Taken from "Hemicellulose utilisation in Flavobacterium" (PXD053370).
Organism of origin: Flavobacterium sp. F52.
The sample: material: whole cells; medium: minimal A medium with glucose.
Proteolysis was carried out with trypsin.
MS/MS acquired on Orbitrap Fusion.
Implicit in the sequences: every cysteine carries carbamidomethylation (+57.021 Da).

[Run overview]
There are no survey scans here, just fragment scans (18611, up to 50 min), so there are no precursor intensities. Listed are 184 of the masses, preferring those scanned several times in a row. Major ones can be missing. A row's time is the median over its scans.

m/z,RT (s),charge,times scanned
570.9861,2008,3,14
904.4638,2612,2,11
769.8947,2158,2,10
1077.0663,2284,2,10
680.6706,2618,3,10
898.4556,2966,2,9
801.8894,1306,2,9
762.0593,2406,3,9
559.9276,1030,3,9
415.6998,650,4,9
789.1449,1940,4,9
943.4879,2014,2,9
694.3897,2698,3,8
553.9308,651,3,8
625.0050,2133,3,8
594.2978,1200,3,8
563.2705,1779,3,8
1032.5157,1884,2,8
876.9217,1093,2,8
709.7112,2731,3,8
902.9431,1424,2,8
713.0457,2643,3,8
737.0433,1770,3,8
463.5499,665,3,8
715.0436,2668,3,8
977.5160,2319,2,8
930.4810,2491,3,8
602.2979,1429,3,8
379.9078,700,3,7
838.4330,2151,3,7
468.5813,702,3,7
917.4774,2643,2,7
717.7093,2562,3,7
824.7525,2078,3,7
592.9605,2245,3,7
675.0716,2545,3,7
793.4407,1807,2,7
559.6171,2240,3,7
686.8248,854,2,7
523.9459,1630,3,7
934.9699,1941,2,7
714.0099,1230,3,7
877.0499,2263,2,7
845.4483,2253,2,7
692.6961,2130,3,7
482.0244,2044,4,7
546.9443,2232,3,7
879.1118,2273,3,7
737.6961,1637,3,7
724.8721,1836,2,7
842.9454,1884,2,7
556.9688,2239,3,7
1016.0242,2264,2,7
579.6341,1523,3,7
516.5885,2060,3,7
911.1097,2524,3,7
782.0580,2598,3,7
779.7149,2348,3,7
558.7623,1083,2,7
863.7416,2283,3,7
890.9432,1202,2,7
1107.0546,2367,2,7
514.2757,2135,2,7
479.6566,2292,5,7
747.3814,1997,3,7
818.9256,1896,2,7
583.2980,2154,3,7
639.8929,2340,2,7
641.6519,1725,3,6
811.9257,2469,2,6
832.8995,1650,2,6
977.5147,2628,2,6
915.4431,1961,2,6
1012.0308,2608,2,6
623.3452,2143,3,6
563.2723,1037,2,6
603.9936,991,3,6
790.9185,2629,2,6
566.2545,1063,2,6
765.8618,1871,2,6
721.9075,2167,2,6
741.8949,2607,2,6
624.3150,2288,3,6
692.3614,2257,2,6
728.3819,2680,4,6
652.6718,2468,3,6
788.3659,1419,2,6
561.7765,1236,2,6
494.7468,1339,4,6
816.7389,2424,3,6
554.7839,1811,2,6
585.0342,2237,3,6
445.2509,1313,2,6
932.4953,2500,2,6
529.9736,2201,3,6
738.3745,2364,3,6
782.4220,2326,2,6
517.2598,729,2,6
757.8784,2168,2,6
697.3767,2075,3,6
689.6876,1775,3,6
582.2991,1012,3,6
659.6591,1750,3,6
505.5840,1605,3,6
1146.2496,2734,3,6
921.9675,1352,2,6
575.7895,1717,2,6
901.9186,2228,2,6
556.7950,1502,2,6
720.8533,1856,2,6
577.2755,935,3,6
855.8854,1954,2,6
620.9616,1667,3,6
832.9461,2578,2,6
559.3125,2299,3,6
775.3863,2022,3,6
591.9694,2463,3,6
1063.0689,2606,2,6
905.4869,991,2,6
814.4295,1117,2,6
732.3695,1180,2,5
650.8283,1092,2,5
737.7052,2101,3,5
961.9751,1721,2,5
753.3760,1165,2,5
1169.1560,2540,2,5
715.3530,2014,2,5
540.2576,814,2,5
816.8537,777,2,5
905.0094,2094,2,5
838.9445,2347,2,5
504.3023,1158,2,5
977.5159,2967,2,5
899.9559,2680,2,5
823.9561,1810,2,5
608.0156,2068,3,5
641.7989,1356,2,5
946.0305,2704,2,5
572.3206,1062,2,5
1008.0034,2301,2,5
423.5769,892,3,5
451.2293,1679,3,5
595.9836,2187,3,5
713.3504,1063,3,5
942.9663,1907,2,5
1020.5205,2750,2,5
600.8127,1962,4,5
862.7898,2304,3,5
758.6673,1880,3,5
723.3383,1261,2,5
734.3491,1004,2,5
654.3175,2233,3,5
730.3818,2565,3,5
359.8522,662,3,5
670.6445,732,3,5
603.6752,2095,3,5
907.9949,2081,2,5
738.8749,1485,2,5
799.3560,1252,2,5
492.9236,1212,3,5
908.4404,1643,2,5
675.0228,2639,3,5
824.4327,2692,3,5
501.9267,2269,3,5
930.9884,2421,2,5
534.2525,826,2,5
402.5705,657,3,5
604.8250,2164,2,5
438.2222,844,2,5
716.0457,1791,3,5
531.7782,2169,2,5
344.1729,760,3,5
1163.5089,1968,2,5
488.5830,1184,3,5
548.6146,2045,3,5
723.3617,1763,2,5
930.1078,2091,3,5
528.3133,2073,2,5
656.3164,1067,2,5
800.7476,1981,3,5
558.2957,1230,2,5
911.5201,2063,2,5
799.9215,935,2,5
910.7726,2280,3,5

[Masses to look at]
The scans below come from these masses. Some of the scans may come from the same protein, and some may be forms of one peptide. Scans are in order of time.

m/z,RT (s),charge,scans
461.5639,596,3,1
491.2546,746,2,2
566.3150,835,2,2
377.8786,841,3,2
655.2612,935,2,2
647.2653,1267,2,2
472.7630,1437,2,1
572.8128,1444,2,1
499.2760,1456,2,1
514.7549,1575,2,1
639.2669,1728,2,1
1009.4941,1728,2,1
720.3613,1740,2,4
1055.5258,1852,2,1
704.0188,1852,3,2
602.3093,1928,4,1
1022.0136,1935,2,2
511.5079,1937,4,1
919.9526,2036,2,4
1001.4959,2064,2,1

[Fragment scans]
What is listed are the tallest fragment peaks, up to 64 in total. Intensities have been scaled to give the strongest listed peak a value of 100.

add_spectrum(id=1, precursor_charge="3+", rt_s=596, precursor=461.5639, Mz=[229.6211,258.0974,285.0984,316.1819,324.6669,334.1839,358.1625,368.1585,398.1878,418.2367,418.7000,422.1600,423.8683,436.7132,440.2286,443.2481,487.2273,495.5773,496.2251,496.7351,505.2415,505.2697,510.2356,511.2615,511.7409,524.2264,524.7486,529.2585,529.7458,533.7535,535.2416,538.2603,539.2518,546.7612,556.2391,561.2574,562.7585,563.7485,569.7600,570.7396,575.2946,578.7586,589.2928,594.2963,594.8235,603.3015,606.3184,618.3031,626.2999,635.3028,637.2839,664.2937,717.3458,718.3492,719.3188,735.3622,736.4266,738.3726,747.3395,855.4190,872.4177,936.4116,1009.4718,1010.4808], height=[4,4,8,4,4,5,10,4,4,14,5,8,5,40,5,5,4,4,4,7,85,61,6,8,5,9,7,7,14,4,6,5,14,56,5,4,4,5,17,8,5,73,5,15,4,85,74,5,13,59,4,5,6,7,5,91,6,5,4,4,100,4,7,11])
Candidates:
  IIM[+15.9949]HHETSGSVR (secure, 99%)
Source protein: Glycosyl-hydrolase 97 C-terminal, oligomerisation (SAMN02927916_0531, A0ABY0L7G3, Flavobacterium anhuiense)
Fragment ions: 418.24 [y4] | 505.27 [y5] | 606.32 [y6] | 735.36 [y7] | 872.42 [y8] | 436.71 [y8^2] | 1009.47 [y9] | 505.24 [y9^2] | 578.76 [y10^2] | 635.30 [y11^2] | 423.87 [y11^3] | 511.26 [b4] | 324.67 [b5^2] | 511.74 [b9^2] | 589.29 [y6-NH3] | 717.35 [y7-H2O] | 496.74 [y9-NH3^2] | 546.76 [y10-CH4SO^2] | 569.76 [y10-H2O^2] | 603.30 [y11-CH4SO^2] | 626.30 [y11-H2O^2] | 440.23 [precursor-CH4SO^3] | 285.10 [M[+15.9949]H internal] | 422.16 [M[+15.9949]HH internal] | 535.24 [IM[+15.9949]HH internal]

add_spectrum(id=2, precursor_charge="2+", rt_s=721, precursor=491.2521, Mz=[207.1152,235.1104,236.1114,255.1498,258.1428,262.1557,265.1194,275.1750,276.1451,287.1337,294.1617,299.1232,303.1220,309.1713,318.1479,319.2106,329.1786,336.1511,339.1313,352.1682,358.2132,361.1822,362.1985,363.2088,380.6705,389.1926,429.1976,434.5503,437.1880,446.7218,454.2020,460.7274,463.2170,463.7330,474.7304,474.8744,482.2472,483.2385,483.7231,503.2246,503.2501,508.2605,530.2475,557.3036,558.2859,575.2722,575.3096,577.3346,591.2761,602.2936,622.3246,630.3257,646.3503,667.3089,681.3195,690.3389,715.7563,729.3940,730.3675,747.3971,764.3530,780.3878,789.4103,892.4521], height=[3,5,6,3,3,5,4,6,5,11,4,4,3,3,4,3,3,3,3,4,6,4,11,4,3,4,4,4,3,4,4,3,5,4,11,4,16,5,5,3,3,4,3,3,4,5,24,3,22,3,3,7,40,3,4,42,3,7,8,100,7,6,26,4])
Candidates:
  AYTANVSQK (secure, 99%)
Source protein: Glycosyl-hydrolase 97 C-terminal, oligomerisation (SAMN02927916_0531, A0ABY0L7G3, Flavobacterium anhuiense)
Fragment ions: 275.18 [y2] | 362.20 [y3] | 575.31 [y5] | 646.35 [y6] | 747.40 [y7] | 235.11 [b2] | 336.15 [b3] | 258.14 [y2-NH3] | 557.30 [y5-H2O] | 558.29 [y5-NH3] | 729.39 [y7-H2O] | 730.37 [y7-NH3] | 892.45 [y8-H2O] | 446.72 [y8-H2O^2] | 318.15 [b3-H2O] | 503.22 [b5-H2O] | 602.29 [b6-H2O] | 207.12 [a2] | 482.25 [precursor-H2O^2] | 265.12 [YT internal] | 287.13 [TAN internal]

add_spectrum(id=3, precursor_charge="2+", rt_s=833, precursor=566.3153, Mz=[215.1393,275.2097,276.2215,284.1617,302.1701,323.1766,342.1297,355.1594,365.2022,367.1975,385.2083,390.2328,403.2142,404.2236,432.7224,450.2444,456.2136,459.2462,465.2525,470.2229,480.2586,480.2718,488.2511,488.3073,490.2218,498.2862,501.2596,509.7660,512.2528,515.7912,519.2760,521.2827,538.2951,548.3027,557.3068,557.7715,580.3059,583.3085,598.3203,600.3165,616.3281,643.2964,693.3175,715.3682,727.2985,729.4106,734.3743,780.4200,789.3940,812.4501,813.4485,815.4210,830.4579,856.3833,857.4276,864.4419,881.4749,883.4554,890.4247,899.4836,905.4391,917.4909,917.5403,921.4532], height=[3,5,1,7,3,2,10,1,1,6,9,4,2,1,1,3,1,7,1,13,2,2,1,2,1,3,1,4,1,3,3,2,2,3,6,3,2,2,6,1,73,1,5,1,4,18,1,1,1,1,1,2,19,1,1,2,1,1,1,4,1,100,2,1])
Candidates:
  TISTLPEDKK (secure, 99%)
Fragment ions: 275.21 [y2] | 390.23 [y3] | 519.28 [y4] | 616.33 [y5] | 729.41 [y6] | 830.46 [y7] | 917.49 [y8] | 459.25 [y8^2] | 515.79 [y9^2] | 215.14 [b2] | 302.17 [b3] | 403.21 [b4] | 857.43 [b8] | 501.26 [y4-H2O] | 598.32 [y5-H2O] | 812.45 [y7-H2O] | 899.48 [y8-H2O] | 450.24 [y8-H2O^2] | 284.16 [b3-H2O] | 385.21 [b4-H2O] | 498.29 [b5-H2O] | 557.31 [precursor-H2O^2] | 342.13 [PED internal] | 470.22 [PEDK internal] | 813.45 [y7-H2O 13C]

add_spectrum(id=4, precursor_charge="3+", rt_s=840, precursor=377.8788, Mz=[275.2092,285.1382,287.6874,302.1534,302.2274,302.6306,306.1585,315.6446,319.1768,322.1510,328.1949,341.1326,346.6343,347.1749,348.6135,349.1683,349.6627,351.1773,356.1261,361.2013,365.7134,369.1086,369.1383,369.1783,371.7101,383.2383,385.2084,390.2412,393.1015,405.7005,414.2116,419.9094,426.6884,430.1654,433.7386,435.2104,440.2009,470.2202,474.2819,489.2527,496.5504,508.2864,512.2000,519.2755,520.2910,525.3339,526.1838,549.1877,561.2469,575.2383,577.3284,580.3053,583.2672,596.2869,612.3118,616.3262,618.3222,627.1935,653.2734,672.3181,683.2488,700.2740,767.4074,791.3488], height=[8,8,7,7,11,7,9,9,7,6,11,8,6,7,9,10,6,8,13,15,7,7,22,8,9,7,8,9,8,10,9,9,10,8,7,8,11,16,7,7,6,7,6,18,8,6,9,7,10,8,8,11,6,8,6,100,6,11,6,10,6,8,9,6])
The same neutral mass as scan 3, at another charge and at about the same time. Shared peaks include scan 3's y2, y3, y4 and y5.
Candidates:
  TISTLPEDKK (probable, 90%)
Fragment ions: 275.21 [y2] | 390.24 [y3] | 519.28 [y4] | 616.33 [y5] | 385.21 [b4-H2O]

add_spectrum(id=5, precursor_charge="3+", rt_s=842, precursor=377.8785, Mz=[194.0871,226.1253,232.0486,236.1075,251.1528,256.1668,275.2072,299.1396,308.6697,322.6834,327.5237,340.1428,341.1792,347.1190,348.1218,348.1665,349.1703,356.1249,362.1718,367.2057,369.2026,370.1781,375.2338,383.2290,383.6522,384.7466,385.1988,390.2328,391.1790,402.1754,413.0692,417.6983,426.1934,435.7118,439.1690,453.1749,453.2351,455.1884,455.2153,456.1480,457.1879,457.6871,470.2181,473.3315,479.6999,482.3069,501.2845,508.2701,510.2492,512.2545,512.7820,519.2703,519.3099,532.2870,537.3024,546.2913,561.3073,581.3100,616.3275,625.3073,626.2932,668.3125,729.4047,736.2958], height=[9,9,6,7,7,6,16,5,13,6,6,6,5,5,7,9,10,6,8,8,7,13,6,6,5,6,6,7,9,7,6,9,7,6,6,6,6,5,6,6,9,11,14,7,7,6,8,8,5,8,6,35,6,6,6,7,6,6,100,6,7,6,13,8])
Same precursor as scan 4 and at about the same time. Shared peaks include scan 4's y2, y3, y4 and y5.
Candidates:
  TISTLPEDKK (secure, 99%)
Fragment ions: 275.21 [y2] | 390.23 [y3] | 519.27 [y4] | 616.33 [y5] | 308.67 [y5^2] | 729.40 [y6]

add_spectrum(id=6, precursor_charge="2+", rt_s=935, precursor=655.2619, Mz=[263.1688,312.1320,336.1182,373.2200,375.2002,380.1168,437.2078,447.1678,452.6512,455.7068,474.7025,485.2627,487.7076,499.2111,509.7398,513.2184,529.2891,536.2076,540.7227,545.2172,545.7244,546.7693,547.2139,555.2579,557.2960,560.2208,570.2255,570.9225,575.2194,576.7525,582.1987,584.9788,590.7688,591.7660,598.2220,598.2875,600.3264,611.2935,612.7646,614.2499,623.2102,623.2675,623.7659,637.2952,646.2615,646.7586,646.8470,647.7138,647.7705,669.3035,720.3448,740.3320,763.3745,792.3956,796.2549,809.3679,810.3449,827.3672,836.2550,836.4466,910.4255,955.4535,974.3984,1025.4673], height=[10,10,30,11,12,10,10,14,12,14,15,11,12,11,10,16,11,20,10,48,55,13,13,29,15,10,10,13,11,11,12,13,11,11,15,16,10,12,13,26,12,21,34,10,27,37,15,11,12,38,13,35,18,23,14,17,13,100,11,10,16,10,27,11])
Candidates:
  GYDM[+15.9949]SANNM[+15.9949]FK (secure, 99%)
Source protein: TonB-dependent receptor BfrD (bfrD, A0AAC9CXI6, Flavobacterium anhuiense)
Fragment ions: 555.26 [y4] | 669.30 [y5] | 740.33 [y6] | 827.37 [y7] | 974.40 [y8] | 487.71 [y8^2] | 545.22 [y9^2] | 336.12 [b3] | 763.37 [y7-CH4SO] | 809.37 [y7-H2O] | 810.34 [y7-NH3] | 455.71 [y8-CH4SO^2] | 513.22 [y9-CH4SO^2] | 536.21 [y9-H2O^2] | 623.21 [b6-H2O] | 646.26 [precursor-H2O^2] | 646.76 [precursor-NH3^2]

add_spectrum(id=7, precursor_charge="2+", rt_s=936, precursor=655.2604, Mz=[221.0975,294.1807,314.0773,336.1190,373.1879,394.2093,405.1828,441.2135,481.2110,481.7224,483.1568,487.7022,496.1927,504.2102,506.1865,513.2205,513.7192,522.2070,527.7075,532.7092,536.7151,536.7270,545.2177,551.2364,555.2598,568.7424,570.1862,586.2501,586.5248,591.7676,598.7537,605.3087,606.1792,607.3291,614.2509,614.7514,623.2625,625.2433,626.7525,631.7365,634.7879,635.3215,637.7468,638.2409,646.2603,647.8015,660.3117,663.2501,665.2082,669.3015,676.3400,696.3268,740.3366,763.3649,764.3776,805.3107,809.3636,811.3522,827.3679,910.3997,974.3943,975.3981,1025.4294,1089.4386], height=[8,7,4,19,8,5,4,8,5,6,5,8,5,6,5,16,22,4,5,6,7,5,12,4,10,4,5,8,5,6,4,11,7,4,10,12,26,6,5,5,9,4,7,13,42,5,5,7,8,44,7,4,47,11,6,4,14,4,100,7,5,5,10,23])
The same precursor as scan 6 and at about the same time. Shared peaks include scan 6's b3, y4, y5, y6, y7, y8, y8^2 and y9^2.
Candidates:
  GYDM[+15.9949]SANNM[+15.9949]FK (secure, 99%)
Source protein: TonB-dependent receptor BfrD (bfrD, A0AAC9CXI6, Flavobacterium anhuiense)
Fragment ions: 294.18 [y2] | 441.21 [y3] | 555.26 [y4] | 669.30 [y5] | 740.34 [y6] | 827.37 [y7] | 974.39 [y8] | 487.70 [y8^2] | 1089.44 [y9] | 545.22 [y9^2] | 626.75 [y10^2] | 336.12 [b3] | 483.16 [b4] | 570.19 [b5] | 676.34 [y6-CH4SO] | 809.36 [y7-H2O] | 405.18 [y7-H2O^2] | 1025.43 [y9-CH4SO] | 513.22 [y9-CH4SO^2] | 536.72 [y9-NH3^2] | 506.19 [b5-CH4SO] | 805.31 [b8-CH4SO] | 623.26 [precursor-CH4SO^2] | 646.26 [precursor-H2O^2] | 975.40 [y8 13C]

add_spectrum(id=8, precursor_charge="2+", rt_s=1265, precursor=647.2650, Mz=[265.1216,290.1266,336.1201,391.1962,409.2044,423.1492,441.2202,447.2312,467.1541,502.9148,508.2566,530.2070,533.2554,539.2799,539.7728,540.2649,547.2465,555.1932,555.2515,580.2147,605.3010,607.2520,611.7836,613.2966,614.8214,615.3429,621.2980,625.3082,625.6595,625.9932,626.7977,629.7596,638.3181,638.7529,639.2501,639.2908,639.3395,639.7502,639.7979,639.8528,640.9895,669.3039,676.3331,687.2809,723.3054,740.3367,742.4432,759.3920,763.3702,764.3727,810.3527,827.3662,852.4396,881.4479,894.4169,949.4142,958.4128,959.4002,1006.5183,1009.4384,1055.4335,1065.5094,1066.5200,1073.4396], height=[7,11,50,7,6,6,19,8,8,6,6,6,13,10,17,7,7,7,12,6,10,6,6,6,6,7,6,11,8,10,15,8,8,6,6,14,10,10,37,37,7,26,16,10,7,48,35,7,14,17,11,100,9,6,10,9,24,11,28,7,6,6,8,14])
Against scan 7, the neutral mass is about 15.99 Da lighter. Recurring here: that scan's b3, y3, y4, y5, y6 and y7. Shifted by that mass: scan 7's b4 to 467.15, y8 to 958.41, y9 to 1073.44.
Candidates:
  GYDMSANNM[+15.9949]FK (secure, 99%)
Source protein: TonB-dependent receptor BfrD (bfrD, A0AAC9CXI6, Flavobacterium anhuiense)
Fragment ions: 441.22 [y3] | 555.25 [y4] | 669.30 [y5] | 740.34 [y6] | 827.37 [y7] | 958.41 [y8] | 1073.44 [y9] | 336.12 [b3] | 467.15 [b4] | 605.30 [y5-CH4SO] | 723.31 [y6-NH3] | 763.37 [y7-CH4SO] | 810.35 [y7-NH3] | 894.42 [y8-CH4SO] | 1009.44 [y9-CH4SO] | 1055.43 [y9-H2O] | 638.75 [precursor-NH3^2] | 639.25 [precursor-NH3^2 13C]

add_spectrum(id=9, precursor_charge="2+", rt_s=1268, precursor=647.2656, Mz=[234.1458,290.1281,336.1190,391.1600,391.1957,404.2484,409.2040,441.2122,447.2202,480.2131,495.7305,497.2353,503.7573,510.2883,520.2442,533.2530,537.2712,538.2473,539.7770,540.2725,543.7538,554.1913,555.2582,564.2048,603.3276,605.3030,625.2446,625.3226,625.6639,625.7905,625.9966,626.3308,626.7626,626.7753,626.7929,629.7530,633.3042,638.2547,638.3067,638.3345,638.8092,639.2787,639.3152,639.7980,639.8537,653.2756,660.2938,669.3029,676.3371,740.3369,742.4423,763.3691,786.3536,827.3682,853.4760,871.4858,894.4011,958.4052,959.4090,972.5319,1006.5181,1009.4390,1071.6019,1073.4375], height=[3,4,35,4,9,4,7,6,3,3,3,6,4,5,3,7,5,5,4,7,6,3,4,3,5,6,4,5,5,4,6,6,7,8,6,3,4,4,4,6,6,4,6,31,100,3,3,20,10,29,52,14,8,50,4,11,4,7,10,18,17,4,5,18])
The same precursor as scan 8 and at about the same time. Shared peaks include scan 8's b3, y3, y4, y5, y6, y7, y8 and y9.
Candidates:
  GYDMSANNM[+15.9949]FK (secure, 99%)
Source protein: TonB-dependent receptor BfrD (bfrD, A0AAC9CXI6, Flavobacterium anhuiense)
Fragment ions: 441.21 [y3] | 555.26 [y4] | 669.30 [y5] | 740.34 [y6] | 827.37 [y7] | 958.41 [y8] | 1073.44 [y9] | 336.12 [b3] | 554.19 [b5] | 605.30 [y5-CH4SO] | 676.34 [y6-CH4SO] | 763.37 [y7-CH4SO] | 1009.44 [y9-CH4SO] | 638.25 [precursor-H2O^2]

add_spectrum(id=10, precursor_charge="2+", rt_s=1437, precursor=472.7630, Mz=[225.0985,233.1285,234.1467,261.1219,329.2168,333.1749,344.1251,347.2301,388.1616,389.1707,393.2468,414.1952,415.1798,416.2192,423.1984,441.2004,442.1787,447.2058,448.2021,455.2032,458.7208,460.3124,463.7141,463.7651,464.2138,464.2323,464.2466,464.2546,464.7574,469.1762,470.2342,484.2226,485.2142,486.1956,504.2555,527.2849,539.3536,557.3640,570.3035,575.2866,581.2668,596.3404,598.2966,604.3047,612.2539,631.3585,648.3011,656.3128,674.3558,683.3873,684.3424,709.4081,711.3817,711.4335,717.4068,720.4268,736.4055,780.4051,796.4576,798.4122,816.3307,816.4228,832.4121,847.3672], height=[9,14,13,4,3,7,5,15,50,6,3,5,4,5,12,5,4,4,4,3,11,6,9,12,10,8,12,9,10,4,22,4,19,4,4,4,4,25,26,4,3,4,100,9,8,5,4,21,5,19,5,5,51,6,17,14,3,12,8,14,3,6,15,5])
Candidates:
  EHFALLSK (favoured, 75%)
Fragment ions: 234.15 [y2] | 347.23 [y3] | 460.31 [y4] | 485.21 [b4] | 598.30 [b5] | 711.38 [b6] | 798.41 [b7] | 329.22 [y3-H2O] | 780.41 [b7-H2O] | 570.30 [a5] | 683.39 [a6] | 464.25 [precursor-NH3^2]

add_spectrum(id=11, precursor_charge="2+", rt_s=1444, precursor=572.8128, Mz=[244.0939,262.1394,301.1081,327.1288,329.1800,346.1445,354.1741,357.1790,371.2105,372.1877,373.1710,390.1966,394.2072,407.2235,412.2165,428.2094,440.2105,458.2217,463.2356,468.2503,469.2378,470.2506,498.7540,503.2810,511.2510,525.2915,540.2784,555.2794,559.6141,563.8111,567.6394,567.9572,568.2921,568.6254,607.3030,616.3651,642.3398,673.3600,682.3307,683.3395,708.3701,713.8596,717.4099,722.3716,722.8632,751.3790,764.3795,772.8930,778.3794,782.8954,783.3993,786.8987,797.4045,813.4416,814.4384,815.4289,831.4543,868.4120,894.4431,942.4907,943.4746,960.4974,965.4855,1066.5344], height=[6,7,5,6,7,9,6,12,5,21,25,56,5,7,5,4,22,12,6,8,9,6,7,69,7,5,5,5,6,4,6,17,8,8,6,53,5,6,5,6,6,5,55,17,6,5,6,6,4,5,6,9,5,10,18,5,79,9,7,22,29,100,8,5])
Candidates:
  ALENTLIQDK (secure, 99%)
Source protein: NADH-quinone oxidoreductase subunit C (nuoC, A0ABY0LAY6, Flavobacterium anhuiense)
Fragment ions: 262.14 [y2] | 390.20 [y3] | 503.28 [y4] | 616.37 [y5] | 717.41 [y6] | 831.45 [y7] | 960.50 [y8] | 428.21 [b4] | 642.34 [b6] | 372.19 [y3-H2O] | 373.17 [y3-NH3] | 813.44 [y7-H2O] | 407.22 [y7-H2O^2] | 942.49 [y8-H2O] | 943.47 [y8-NH3] | 511.25 [b5-H2O] | 563.81 [precursor-H2O^2] | 244.09 [EN internal] | 329.18 [NTL internal] | 458.22 [LENT internal]

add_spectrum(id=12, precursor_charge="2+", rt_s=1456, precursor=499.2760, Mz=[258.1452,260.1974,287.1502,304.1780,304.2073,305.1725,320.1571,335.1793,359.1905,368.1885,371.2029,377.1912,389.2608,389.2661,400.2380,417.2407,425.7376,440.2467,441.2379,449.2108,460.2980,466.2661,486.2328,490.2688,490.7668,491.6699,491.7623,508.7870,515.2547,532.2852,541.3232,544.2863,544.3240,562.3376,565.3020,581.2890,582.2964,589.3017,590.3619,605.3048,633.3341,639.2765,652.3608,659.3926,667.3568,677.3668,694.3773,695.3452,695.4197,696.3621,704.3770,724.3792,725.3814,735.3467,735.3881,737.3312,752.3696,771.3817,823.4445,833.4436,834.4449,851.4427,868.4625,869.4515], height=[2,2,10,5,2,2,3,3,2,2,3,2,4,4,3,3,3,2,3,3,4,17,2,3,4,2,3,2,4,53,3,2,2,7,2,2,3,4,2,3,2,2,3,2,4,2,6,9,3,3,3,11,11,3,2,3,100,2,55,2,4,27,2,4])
Candidates:
  FRIDYGVK (secure, 99%)
Source protein: Protease (NU08_0005, A0A444W4D5, Flavobacterium anhuiense)
Fragment ions: 466.27 [y4] | 581.29 [y5] | 694.38 [y6] | 425.74 [y7^2] | 304.18 [b2] | 532.29 [b4] | 695.35 [b5] | 752.37 [b6] | 851.44 [b7] | 287.15 [b2-NH3] | 400.24 [b3-NH3] | 515.25 [b4-NH3] | 735.35 [b6-NH3] | 833.44 [b7-H2O] | 389.27 [a3] | 667.36 [a5] | 724.38 [a6] | 823.44 [a7] | 490.27 [precursor-H2O^2] | 490.77 [precursor-NH3^2] | 320.16 [YGV internal]

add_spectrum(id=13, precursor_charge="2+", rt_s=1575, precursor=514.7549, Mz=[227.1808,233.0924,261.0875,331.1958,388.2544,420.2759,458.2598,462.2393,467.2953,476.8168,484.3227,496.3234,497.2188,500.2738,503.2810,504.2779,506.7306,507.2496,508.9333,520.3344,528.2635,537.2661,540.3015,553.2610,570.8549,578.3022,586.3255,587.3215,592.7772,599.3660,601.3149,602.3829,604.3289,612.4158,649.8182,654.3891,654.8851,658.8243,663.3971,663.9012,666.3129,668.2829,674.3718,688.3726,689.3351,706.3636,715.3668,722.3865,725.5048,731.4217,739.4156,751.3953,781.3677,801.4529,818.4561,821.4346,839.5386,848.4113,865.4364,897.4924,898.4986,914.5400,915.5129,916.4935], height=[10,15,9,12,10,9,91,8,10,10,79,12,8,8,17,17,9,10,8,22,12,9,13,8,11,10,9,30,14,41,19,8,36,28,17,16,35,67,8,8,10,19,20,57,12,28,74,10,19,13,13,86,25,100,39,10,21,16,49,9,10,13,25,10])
Candidates:
  YNFTDGALK (secure, 99%)
Fragment ions: 388.25 [y4] | 503.28 [y5] | 604.33 [y6] | 751.40 [y7] | 865.44 [y8] | 848.41 [y8-NH3] | 261.09 [b2-NH3]

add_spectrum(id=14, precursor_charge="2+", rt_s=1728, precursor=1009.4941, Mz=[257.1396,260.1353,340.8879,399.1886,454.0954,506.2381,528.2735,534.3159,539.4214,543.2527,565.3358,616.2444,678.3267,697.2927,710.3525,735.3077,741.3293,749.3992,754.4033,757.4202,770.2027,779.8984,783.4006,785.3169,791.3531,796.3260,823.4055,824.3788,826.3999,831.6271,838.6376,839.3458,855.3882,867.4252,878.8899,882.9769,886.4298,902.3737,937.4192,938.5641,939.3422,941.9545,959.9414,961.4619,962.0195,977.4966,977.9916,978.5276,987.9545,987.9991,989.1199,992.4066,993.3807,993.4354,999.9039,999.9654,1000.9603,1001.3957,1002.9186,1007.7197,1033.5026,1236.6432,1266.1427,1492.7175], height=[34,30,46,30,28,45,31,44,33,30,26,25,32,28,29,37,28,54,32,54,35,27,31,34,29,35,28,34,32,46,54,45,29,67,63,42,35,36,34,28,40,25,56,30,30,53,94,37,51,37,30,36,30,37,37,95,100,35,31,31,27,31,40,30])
Candidates:
  HFLQSGLMAM[+15.9949]EPQTGNIK (favoured, 80%)
  HFLQSGLM[+15.9949]AMEPQTGNIK (outside chance, 10%)
The fragments leave the site open.
Fragment ions for the first candidate: 757.42 [y7] | 1033.50 [y9] | 1492.72 [y14] | 867.43 [y16^2] | 783.40 [b7] | 257.14 [a2] | 977.50 [precursor-CH4SO^2] | 977.99 [precursor-CH4SO^2 13C]

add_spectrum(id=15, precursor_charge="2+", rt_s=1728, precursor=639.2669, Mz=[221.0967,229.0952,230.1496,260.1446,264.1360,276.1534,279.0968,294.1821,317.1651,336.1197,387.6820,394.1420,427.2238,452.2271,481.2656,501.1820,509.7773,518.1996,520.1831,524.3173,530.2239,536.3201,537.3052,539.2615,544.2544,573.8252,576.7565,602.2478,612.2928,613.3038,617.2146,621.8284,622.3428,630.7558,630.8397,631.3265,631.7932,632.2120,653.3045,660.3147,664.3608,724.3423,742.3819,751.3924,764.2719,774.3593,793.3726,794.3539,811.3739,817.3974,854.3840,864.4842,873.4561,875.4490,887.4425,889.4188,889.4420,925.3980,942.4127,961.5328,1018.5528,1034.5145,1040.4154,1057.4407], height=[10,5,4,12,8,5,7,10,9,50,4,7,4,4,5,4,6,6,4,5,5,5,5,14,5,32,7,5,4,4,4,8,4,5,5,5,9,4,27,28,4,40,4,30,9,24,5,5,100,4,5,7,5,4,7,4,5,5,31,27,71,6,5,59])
Against scan 8, the neutral mass is about 16.00 Da lighter. Shared peaks include that scan's b3. Moved by the same mass: scan 8's y4 to 539.26, y5 to 653.30, y6 to 724.34, y7 to 811.37, y8 to 942.41.
Candidates:
  GYDMSANNMFK (secure, 99%)
Source protein: TonB-dependent receptor BfrD (bfrD, A0AAC9CXI6, Flavobacterium anhuiense)
Fragment ions: 294.18 [y2] | 539.26 [y4] | 653.30 [y5] | 724.34 [y6] | 811.37 [y7] | 942.41 [y8] | 1057.44 [y9] | 336.12 [b3] | 794.35 [y7-NH3] | 1040.42 [y9-NH3] | 602.25 [y10-NH3^2] | 630.76 [precursor-NH3^2] | 279.10 [YD internal]
Probably co-isolated: MKGPISQFIEK/2 at m/z 639.35, with 276.15 [y2] | 317.17 [b3] | 664.36 [y5] | 751.39 [y6] | 864.48 [y7] | 961.53 [y8] | 1018.55 [y9]

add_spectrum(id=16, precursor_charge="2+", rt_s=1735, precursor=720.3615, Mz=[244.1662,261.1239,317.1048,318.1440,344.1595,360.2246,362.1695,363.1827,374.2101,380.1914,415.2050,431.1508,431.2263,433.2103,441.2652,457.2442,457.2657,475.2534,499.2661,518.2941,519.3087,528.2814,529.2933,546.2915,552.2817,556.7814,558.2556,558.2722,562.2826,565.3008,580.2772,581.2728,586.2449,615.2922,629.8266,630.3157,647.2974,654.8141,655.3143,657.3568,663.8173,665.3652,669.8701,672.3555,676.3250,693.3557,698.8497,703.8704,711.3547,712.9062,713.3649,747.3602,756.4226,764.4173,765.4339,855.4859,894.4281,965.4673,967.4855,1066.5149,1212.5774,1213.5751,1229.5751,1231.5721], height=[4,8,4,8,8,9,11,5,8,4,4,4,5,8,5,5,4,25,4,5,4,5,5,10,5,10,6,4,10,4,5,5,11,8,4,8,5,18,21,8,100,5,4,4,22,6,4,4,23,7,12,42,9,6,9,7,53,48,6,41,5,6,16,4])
Candidates:
  LPYTAFANSDNVK (secure, 99%)
Source protein: Protease (NU08_0005, A0A444W4D5, Flavobacterium anhuiense)
Fragment ions: 360.22 [y3] | 562.28 [y5] | 676.33 [y6] | 747.36 [y7] | 894.43 [y8] | 1066.51 [y10] | 1229.58 [y11] | 615.29 [y11^2] | 663.82 [y12^2] | 374.21 [b3] | 475.25 [b4] | 546.29 [b5] | 693.36 [b6] | 965.47 [b9] | 654.81 [y12-H2O^2] | 457.24 [b4-H2O] | 528.28 [b5-H2O] | 518.29 [a5] | 665.37 [a6] | 711.35 [precursor-H2O^2] | 261.12 [PY internal] | 344.16 [PYT-H2O internal] | 362.17 [PYT internal] | 431.15 [NSDN internal] | 433.21 [PYTA internal] | 580.28 [PYTAF internal] | 655.31 [y12-H2O^2 13C]

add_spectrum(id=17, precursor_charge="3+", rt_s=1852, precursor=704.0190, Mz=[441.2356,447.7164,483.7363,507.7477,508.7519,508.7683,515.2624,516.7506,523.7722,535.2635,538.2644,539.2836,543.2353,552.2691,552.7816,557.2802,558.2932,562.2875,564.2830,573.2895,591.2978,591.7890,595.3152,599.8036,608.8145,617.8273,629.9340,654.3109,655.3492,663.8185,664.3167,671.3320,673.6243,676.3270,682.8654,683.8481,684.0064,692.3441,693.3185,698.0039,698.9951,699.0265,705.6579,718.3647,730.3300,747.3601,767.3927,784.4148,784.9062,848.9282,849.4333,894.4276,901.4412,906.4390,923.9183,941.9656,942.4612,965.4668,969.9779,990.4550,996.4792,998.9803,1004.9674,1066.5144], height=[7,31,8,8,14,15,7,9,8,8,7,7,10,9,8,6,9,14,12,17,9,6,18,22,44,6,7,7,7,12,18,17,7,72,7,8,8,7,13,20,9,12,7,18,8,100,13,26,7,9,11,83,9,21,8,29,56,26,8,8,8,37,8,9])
Relative to scan 16, the neutral mass is about 670.33 Da heavier. The peaks in common include that scan's y5, y6, y7, y8, y10 and y12^2.
Candidates:
  INADEKLPYTAFANSDNVK (secure, 99%)
Source protein: Protease (NU08_0005, A0A444W4D5, Flavobacterium anhuiense)
Fragment ions: 562.29 [y5] | 676.33 [y6] | 747.36 [y7] | 894.43 [y8] | 447.72 [y8^2] | 965.47 [y9] | 1066.51 [y10] | 663.82 [y12^2] | 848.93 [y15^2] | 906.44 [y16^2] | 941.97 [y17^2] | 998.98 [y18^2] | 543.24 [b5] | 671.33 [b6] | 784.41 [b7] | 441.24 [b8^2] | 573.29 [b10^2] | 608.81 [b11^2] | 730.33 [y7-NH3] | 990.46 [y18-NH3^2] | 654.31 [b6-NH3] | 767.39 [b7-NH3] | 564.28 [b10-H2O^2] | 599.80 [b11-H2O^2] | 923.92 [b17-H2O^2] | 698.00 [precursor-H2O^3] | 664.32 [y12^2 13C] | 849.43 [y15^2 13C] | 942.46 [y17^2 13C]

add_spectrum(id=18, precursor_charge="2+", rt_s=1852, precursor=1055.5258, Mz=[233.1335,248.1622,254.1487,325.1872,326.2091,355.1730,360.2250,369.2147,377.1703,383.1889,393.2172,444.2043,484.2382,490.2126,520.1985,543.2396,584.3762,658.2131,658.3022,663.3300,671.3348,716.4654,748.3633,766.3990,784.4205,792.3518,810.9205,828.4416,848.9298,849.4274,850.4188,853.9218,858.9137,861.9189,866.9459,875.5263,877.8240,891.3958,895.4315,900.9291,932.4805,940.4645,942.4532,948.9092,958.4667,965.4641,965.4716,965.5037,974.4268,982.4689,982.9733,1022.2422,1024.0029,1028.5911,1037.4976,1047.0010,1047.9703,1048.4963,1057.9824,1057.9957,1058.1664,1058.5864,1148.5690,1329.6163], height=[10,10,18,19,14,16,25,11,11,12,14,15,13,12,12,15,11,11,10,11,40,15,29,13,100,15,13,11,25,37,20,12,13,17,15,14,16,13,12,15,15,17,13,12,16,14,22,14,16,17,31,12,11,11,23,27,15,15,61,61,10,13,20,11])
Same neutral mass as scan 17, at another charge and at about the same time. The peaks in common include scan 17's b5, b6, b7, y9 and y15^2.
Candidates:
  INADEKLPYTAFANSDNVK (probable, 90%)
Source protein: Protease (NU08_0005, A0A444W4D5, Flavobacterium anhuiense)
Fragment ions: 360.23 [y3] | 965.47 [y9] | 848.93 [y15^2] | 543.24 [b5] | 671.33 [b6] | 784.42 [b7] | 982.47 [b18^2] | 1048.50 [y10-H2O] | 766.40 [b7-H2O] | 1047.00 [precursor-NH3^2] | 849.43 [y15^2 13C] | 982.97 [b18^2 13C]

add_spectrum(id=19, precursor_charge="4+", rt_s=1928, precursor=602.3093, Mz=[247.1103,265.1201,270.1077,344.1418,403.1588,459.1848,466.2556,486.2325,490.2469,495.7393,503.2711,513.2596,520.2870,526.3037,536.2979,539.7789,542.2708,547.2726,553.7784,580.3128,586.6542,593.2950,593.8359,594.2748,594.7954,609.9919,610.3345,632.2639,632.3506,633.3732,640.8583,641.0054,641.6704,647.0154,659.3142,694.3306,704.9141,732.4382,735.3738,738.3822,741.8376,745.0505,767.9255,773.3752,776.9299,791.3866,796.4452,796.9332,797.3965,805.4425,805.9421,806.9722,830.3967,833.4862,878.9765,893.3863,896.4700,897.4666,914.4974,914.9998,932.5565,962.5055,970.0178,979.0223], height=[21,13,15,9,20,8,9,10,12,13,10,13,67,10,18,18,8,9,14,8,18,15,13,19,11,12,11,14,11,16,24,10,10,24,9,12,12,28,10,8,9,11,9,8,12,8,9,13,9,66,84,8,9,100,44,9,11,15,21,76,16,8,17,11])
Candidates:
  GTEYQAFGGSKPNHVTVLPFTR (secure, 99%)
Source protein: Glycosyl-hydrolase 97 C-terminal, oligomerisation (SAMN02927916_0531, A0ABY0L7G3, Flavobacterium anhuiense)
Fragment ions: 520.29 [y4] | 633.37 [y5] | 732.44 [y6] | 833.49 [y7] | 932.56 [y8] | 640.86 [y11^2] | 776.93 [y14^2] | 805.44 [y15^2] | 878.98 [y16^2] | 914.50 [y17^2] | 526.30 [y9-H2O^2] | 632.35 [y11-NH3^2] | 767.93 [y14-H2O^2] | 796.45 [y15-H2O^2] | 796.93 [y15-NH3^2] | 970.02 [y18-NH3^2] | 270.11 [b3-H2O] | 632.26 [b6-H2O] | 893.39 [b9-H2O] | 805.94 [y15^2 13C]

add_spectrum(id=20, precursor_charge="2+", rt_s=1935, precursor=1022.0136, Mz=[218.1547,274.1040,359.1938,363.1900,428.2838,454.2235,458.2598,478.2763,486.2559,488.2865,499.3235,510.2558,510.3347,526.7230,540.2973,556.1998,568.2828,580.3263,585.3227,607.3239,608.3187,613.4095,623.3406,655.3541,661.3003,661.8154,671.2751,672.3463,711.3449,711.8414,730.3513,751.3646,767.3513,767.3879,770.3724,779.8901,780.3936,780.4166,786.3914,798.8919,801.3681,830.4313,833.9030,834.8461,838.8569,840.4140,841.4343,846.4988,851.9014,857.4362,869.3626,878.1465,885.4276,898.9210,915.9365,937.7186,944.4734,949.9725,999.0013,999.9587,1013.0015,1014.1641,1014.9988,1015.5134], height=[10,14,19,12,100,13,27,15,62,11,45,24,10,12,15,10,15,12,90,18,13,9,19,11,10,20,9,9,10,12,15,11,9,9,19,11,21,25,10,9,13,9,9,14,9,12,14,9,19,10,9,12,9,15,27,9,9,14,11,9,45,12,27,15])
Candidates:
  VIQHEYDHIEGVLFTDK (secure, 99%)
Source protein: Peptide deformylase (def, A0A246GBK4, Flavobacterium columnare)
Fragment ions: 363.19 [y3] | 510.26 [y4] | 623.34 [y5] | 851.90 [y14^2] | 915.94 [y15^2] | 478.28 [b4] | 607.32 [b5] | 770.37 [b6] | 885.43 [b7] | 568.28 [b9^2] | 661.30 [b11^2] | 767.39 [b13^2] | 1013.00 [precursor-H2O^2]

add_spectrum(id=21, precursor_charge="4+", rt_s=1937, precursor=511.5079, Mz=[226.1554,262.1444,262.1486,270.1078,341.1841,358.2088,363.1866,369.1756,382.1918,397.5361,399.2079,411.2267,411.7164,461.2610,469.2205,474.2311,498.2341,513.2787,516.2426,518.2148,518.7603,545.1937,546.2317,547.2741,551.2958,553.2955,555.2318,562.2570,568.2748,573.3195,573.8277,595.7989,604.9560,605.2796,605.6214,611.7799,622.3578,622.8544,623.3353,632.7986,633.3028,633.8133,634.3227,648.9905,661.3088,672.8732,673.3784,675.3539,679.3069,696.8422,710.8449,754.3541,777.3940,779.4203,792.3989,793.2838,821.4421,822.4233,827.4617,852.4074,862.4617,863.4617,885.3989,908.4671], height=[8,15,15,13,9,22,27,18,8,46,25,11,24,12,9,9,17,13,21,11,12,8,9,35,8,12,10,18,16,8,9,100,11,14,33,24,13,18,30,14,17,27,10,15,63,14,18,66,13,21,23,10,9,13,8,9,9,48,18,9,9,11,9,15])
The same neutral mass as scan 20, in a different charge state and at about the same time. The peaks in common include scan 20's b9^2, b11^2, y3 and y5.
Candidates:
  VIQHEYDHIEGVLFTDK (probable, 90%)
Source protein: Peptide deformylase (def, A0A246GBK4, Flavobacterium columnare)
Fragment ions: 262.14 [y2] | 363.19 [y3] | 623.34 [y5] | 779.42 [y7] | 908.47 [y8] | 885.40 [b7] | 568.27 [b9^2] | 632.80 [b10^2] | 661.31 [b11^2] | 710.84 [b12^2] | 474.23 [b12^3] | 633.30 [b10^2 13C]

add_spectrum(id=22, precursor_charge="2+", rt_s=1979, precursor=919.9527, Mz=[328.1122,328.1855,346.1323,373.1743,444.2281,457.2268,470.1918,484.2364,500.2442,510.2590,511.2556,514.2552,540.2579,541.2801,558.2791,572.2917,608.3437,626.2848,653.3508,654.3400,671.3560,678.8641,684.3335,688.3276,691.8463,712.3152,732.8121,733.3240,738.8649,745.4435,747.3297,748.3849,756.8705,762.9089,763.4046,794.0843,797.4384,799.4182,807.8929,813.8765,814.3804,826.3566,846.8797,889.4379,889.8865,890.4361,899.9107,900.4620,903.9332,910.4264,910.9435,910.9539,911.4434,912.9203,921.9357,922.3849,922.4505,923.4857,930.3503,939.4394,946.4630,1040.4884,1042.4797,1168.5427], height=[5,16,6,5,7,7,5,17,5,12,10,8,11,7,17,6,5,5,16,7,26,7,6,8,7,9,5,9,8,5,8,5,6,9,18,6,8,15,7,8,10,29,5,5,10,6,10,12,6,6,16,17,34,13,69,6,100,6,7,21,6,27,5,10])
Candidates:
  VLDETLQTLNSDYEAK (secure, 99%)
Source protein: GH3 auxin-responsive promoter (NU08_4068, A0A444VTJ4, Flavobacterium anhuiense)
Fragment ions: 510.26 [y4] | 712.32 [y6] | 826.36 [y7] | 939.44 [y8] | 1040.49 [y9] | 1168.54 [y10] | 691.85 [y12^2] | 813.88 [y14^2] | 328.19 [b3] | 457.23 [b4] | 558.28 [b5] | 671.36 [b6] | 799.42 [b7] | 900.46 [b8] | 540.26 [b5-H2O] | 653.35 [b6-H2O] | 910.95 [precursor-H2O^2] | 911.44 [precursor-NH3^2] | 814.38 [y14^2 13C]

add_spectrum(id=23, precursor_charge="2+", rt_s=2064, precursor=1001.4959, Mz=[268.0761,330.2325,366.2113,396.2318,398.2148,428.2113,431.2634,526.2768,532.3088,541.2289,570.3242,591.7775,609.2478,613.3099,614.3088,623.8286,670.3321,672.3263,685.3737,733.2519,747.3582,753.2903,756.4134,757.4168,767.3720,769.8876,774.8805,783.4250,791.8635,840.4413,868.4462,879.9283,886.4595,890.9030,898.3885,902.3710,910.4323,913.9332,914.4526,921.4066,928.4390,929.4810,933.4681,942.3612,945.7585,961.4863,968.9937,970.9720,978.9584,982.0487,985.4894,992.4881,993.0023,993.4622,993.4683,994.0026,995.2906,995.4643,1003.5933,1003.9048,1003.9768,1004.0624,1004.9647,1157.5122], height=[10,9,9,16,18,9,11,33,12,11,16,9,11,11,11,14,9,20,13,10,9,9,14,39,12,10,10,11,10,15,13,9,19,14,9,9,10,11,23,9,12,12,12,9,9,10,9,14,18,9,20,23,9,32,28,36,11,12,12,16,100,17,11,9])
Candidates:
  HFLQSGLMAMEPQTGNIK (secure, 99%)
Fragment ions: 431.26 [y4] | 532.31 [y5] | 757.42 [y7] | 886.46 [y8] | 398.21 [b3] | 526.28 [b4] | 613.31 [b5] | 670.33 [b6] | 783.43 [b7] | 914.45 [b8] | 985.49 [b9] | 928.44 [b17^2] | 868.45 [y8-H2O] | 992.49 [precursor-H2O^2]

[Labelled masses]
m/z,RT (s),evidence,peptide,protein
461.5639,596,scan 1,IIM[+15.9949]HHETSGSVR,"Glycosyl-hydrolase 97 C-terminal, oligomerisation (A0ABY0L7G3)"
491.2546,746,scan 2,AYTANVSQK,"Glycosyl-hydrolase 97 C-terminal, oligomerisation (A0ABY0L7G3)"
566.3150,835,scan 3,TISTLPEDKK,-
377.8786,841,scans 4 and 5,TISTLPEDKK,-
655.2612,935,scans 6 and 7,GYDM[+15.9949]SANNM[+15.9949]FK,bfrD
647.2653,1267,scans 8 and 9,GYDMSANNM[+15.9949]FK,bfrD
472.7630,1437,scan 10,EHFALLSK (uncertain),-
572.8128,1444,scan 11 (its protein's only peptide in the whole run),ALENTLIQDK,nuoC (rests on one peptide)
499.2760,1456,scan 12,FRIDYGVK,Protease (A0A444W4D5)
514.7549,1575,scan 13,YNFTDGALK,-
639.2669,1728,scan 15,GYDMSANNMFK,bfrD
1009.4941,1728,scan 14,HFLQSGLMAM[+15.9949]EPQTGNIK (site uncertain),-
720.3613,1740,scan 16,LPYTAFANSDNVK,Protease (A0A444W4D5)
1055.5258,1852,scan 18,INADEKLPYTAFANSDNVK,Protease (A0A444W4D5)
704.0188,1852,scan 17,INADEKLPYTAFANSDNVK,Protease (A0A444W4D5)
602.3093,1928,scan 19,GTEYQAFGGSKPNHVTVLPFTR,"Glycosyl-hydrolase 97 C-terminal, oligomerisation (A0ABY0L7G3)"
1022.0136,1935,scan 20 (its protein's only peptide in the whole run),VIQHEYDHIEGVLFTDK,def (rests on one peptide)
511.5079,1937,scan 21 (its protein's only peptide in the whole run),VIQHEYDHIEGVLFTDK,def (rests on one peptide)
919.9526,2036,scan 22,VLDETLQTLNSDYEAK,GH3 auxin-responsive promoter (A0A444VTJ4)
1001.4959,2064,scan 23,HFLQSGLMAMEPQTGNIK,-

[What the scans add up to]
- Scans 1, 2 and 19: 3 peptides of Glycosyl-hydrolase 97 C-terminal, oligomerisation (SAMN02927916_0531, A0ABY0L7G3, Flavobacterium anhuiense). These scans cover residues 190-198, 411-422 and 507-528 of its 704 residues.
- Scans 12, 16, 17 and 18: 3 peptides of Protease (NU08_0005, A0A444W4D5, Flavobacterium anhuiense). These scans cover residues 157-175 and 395-402 of its 466 residues.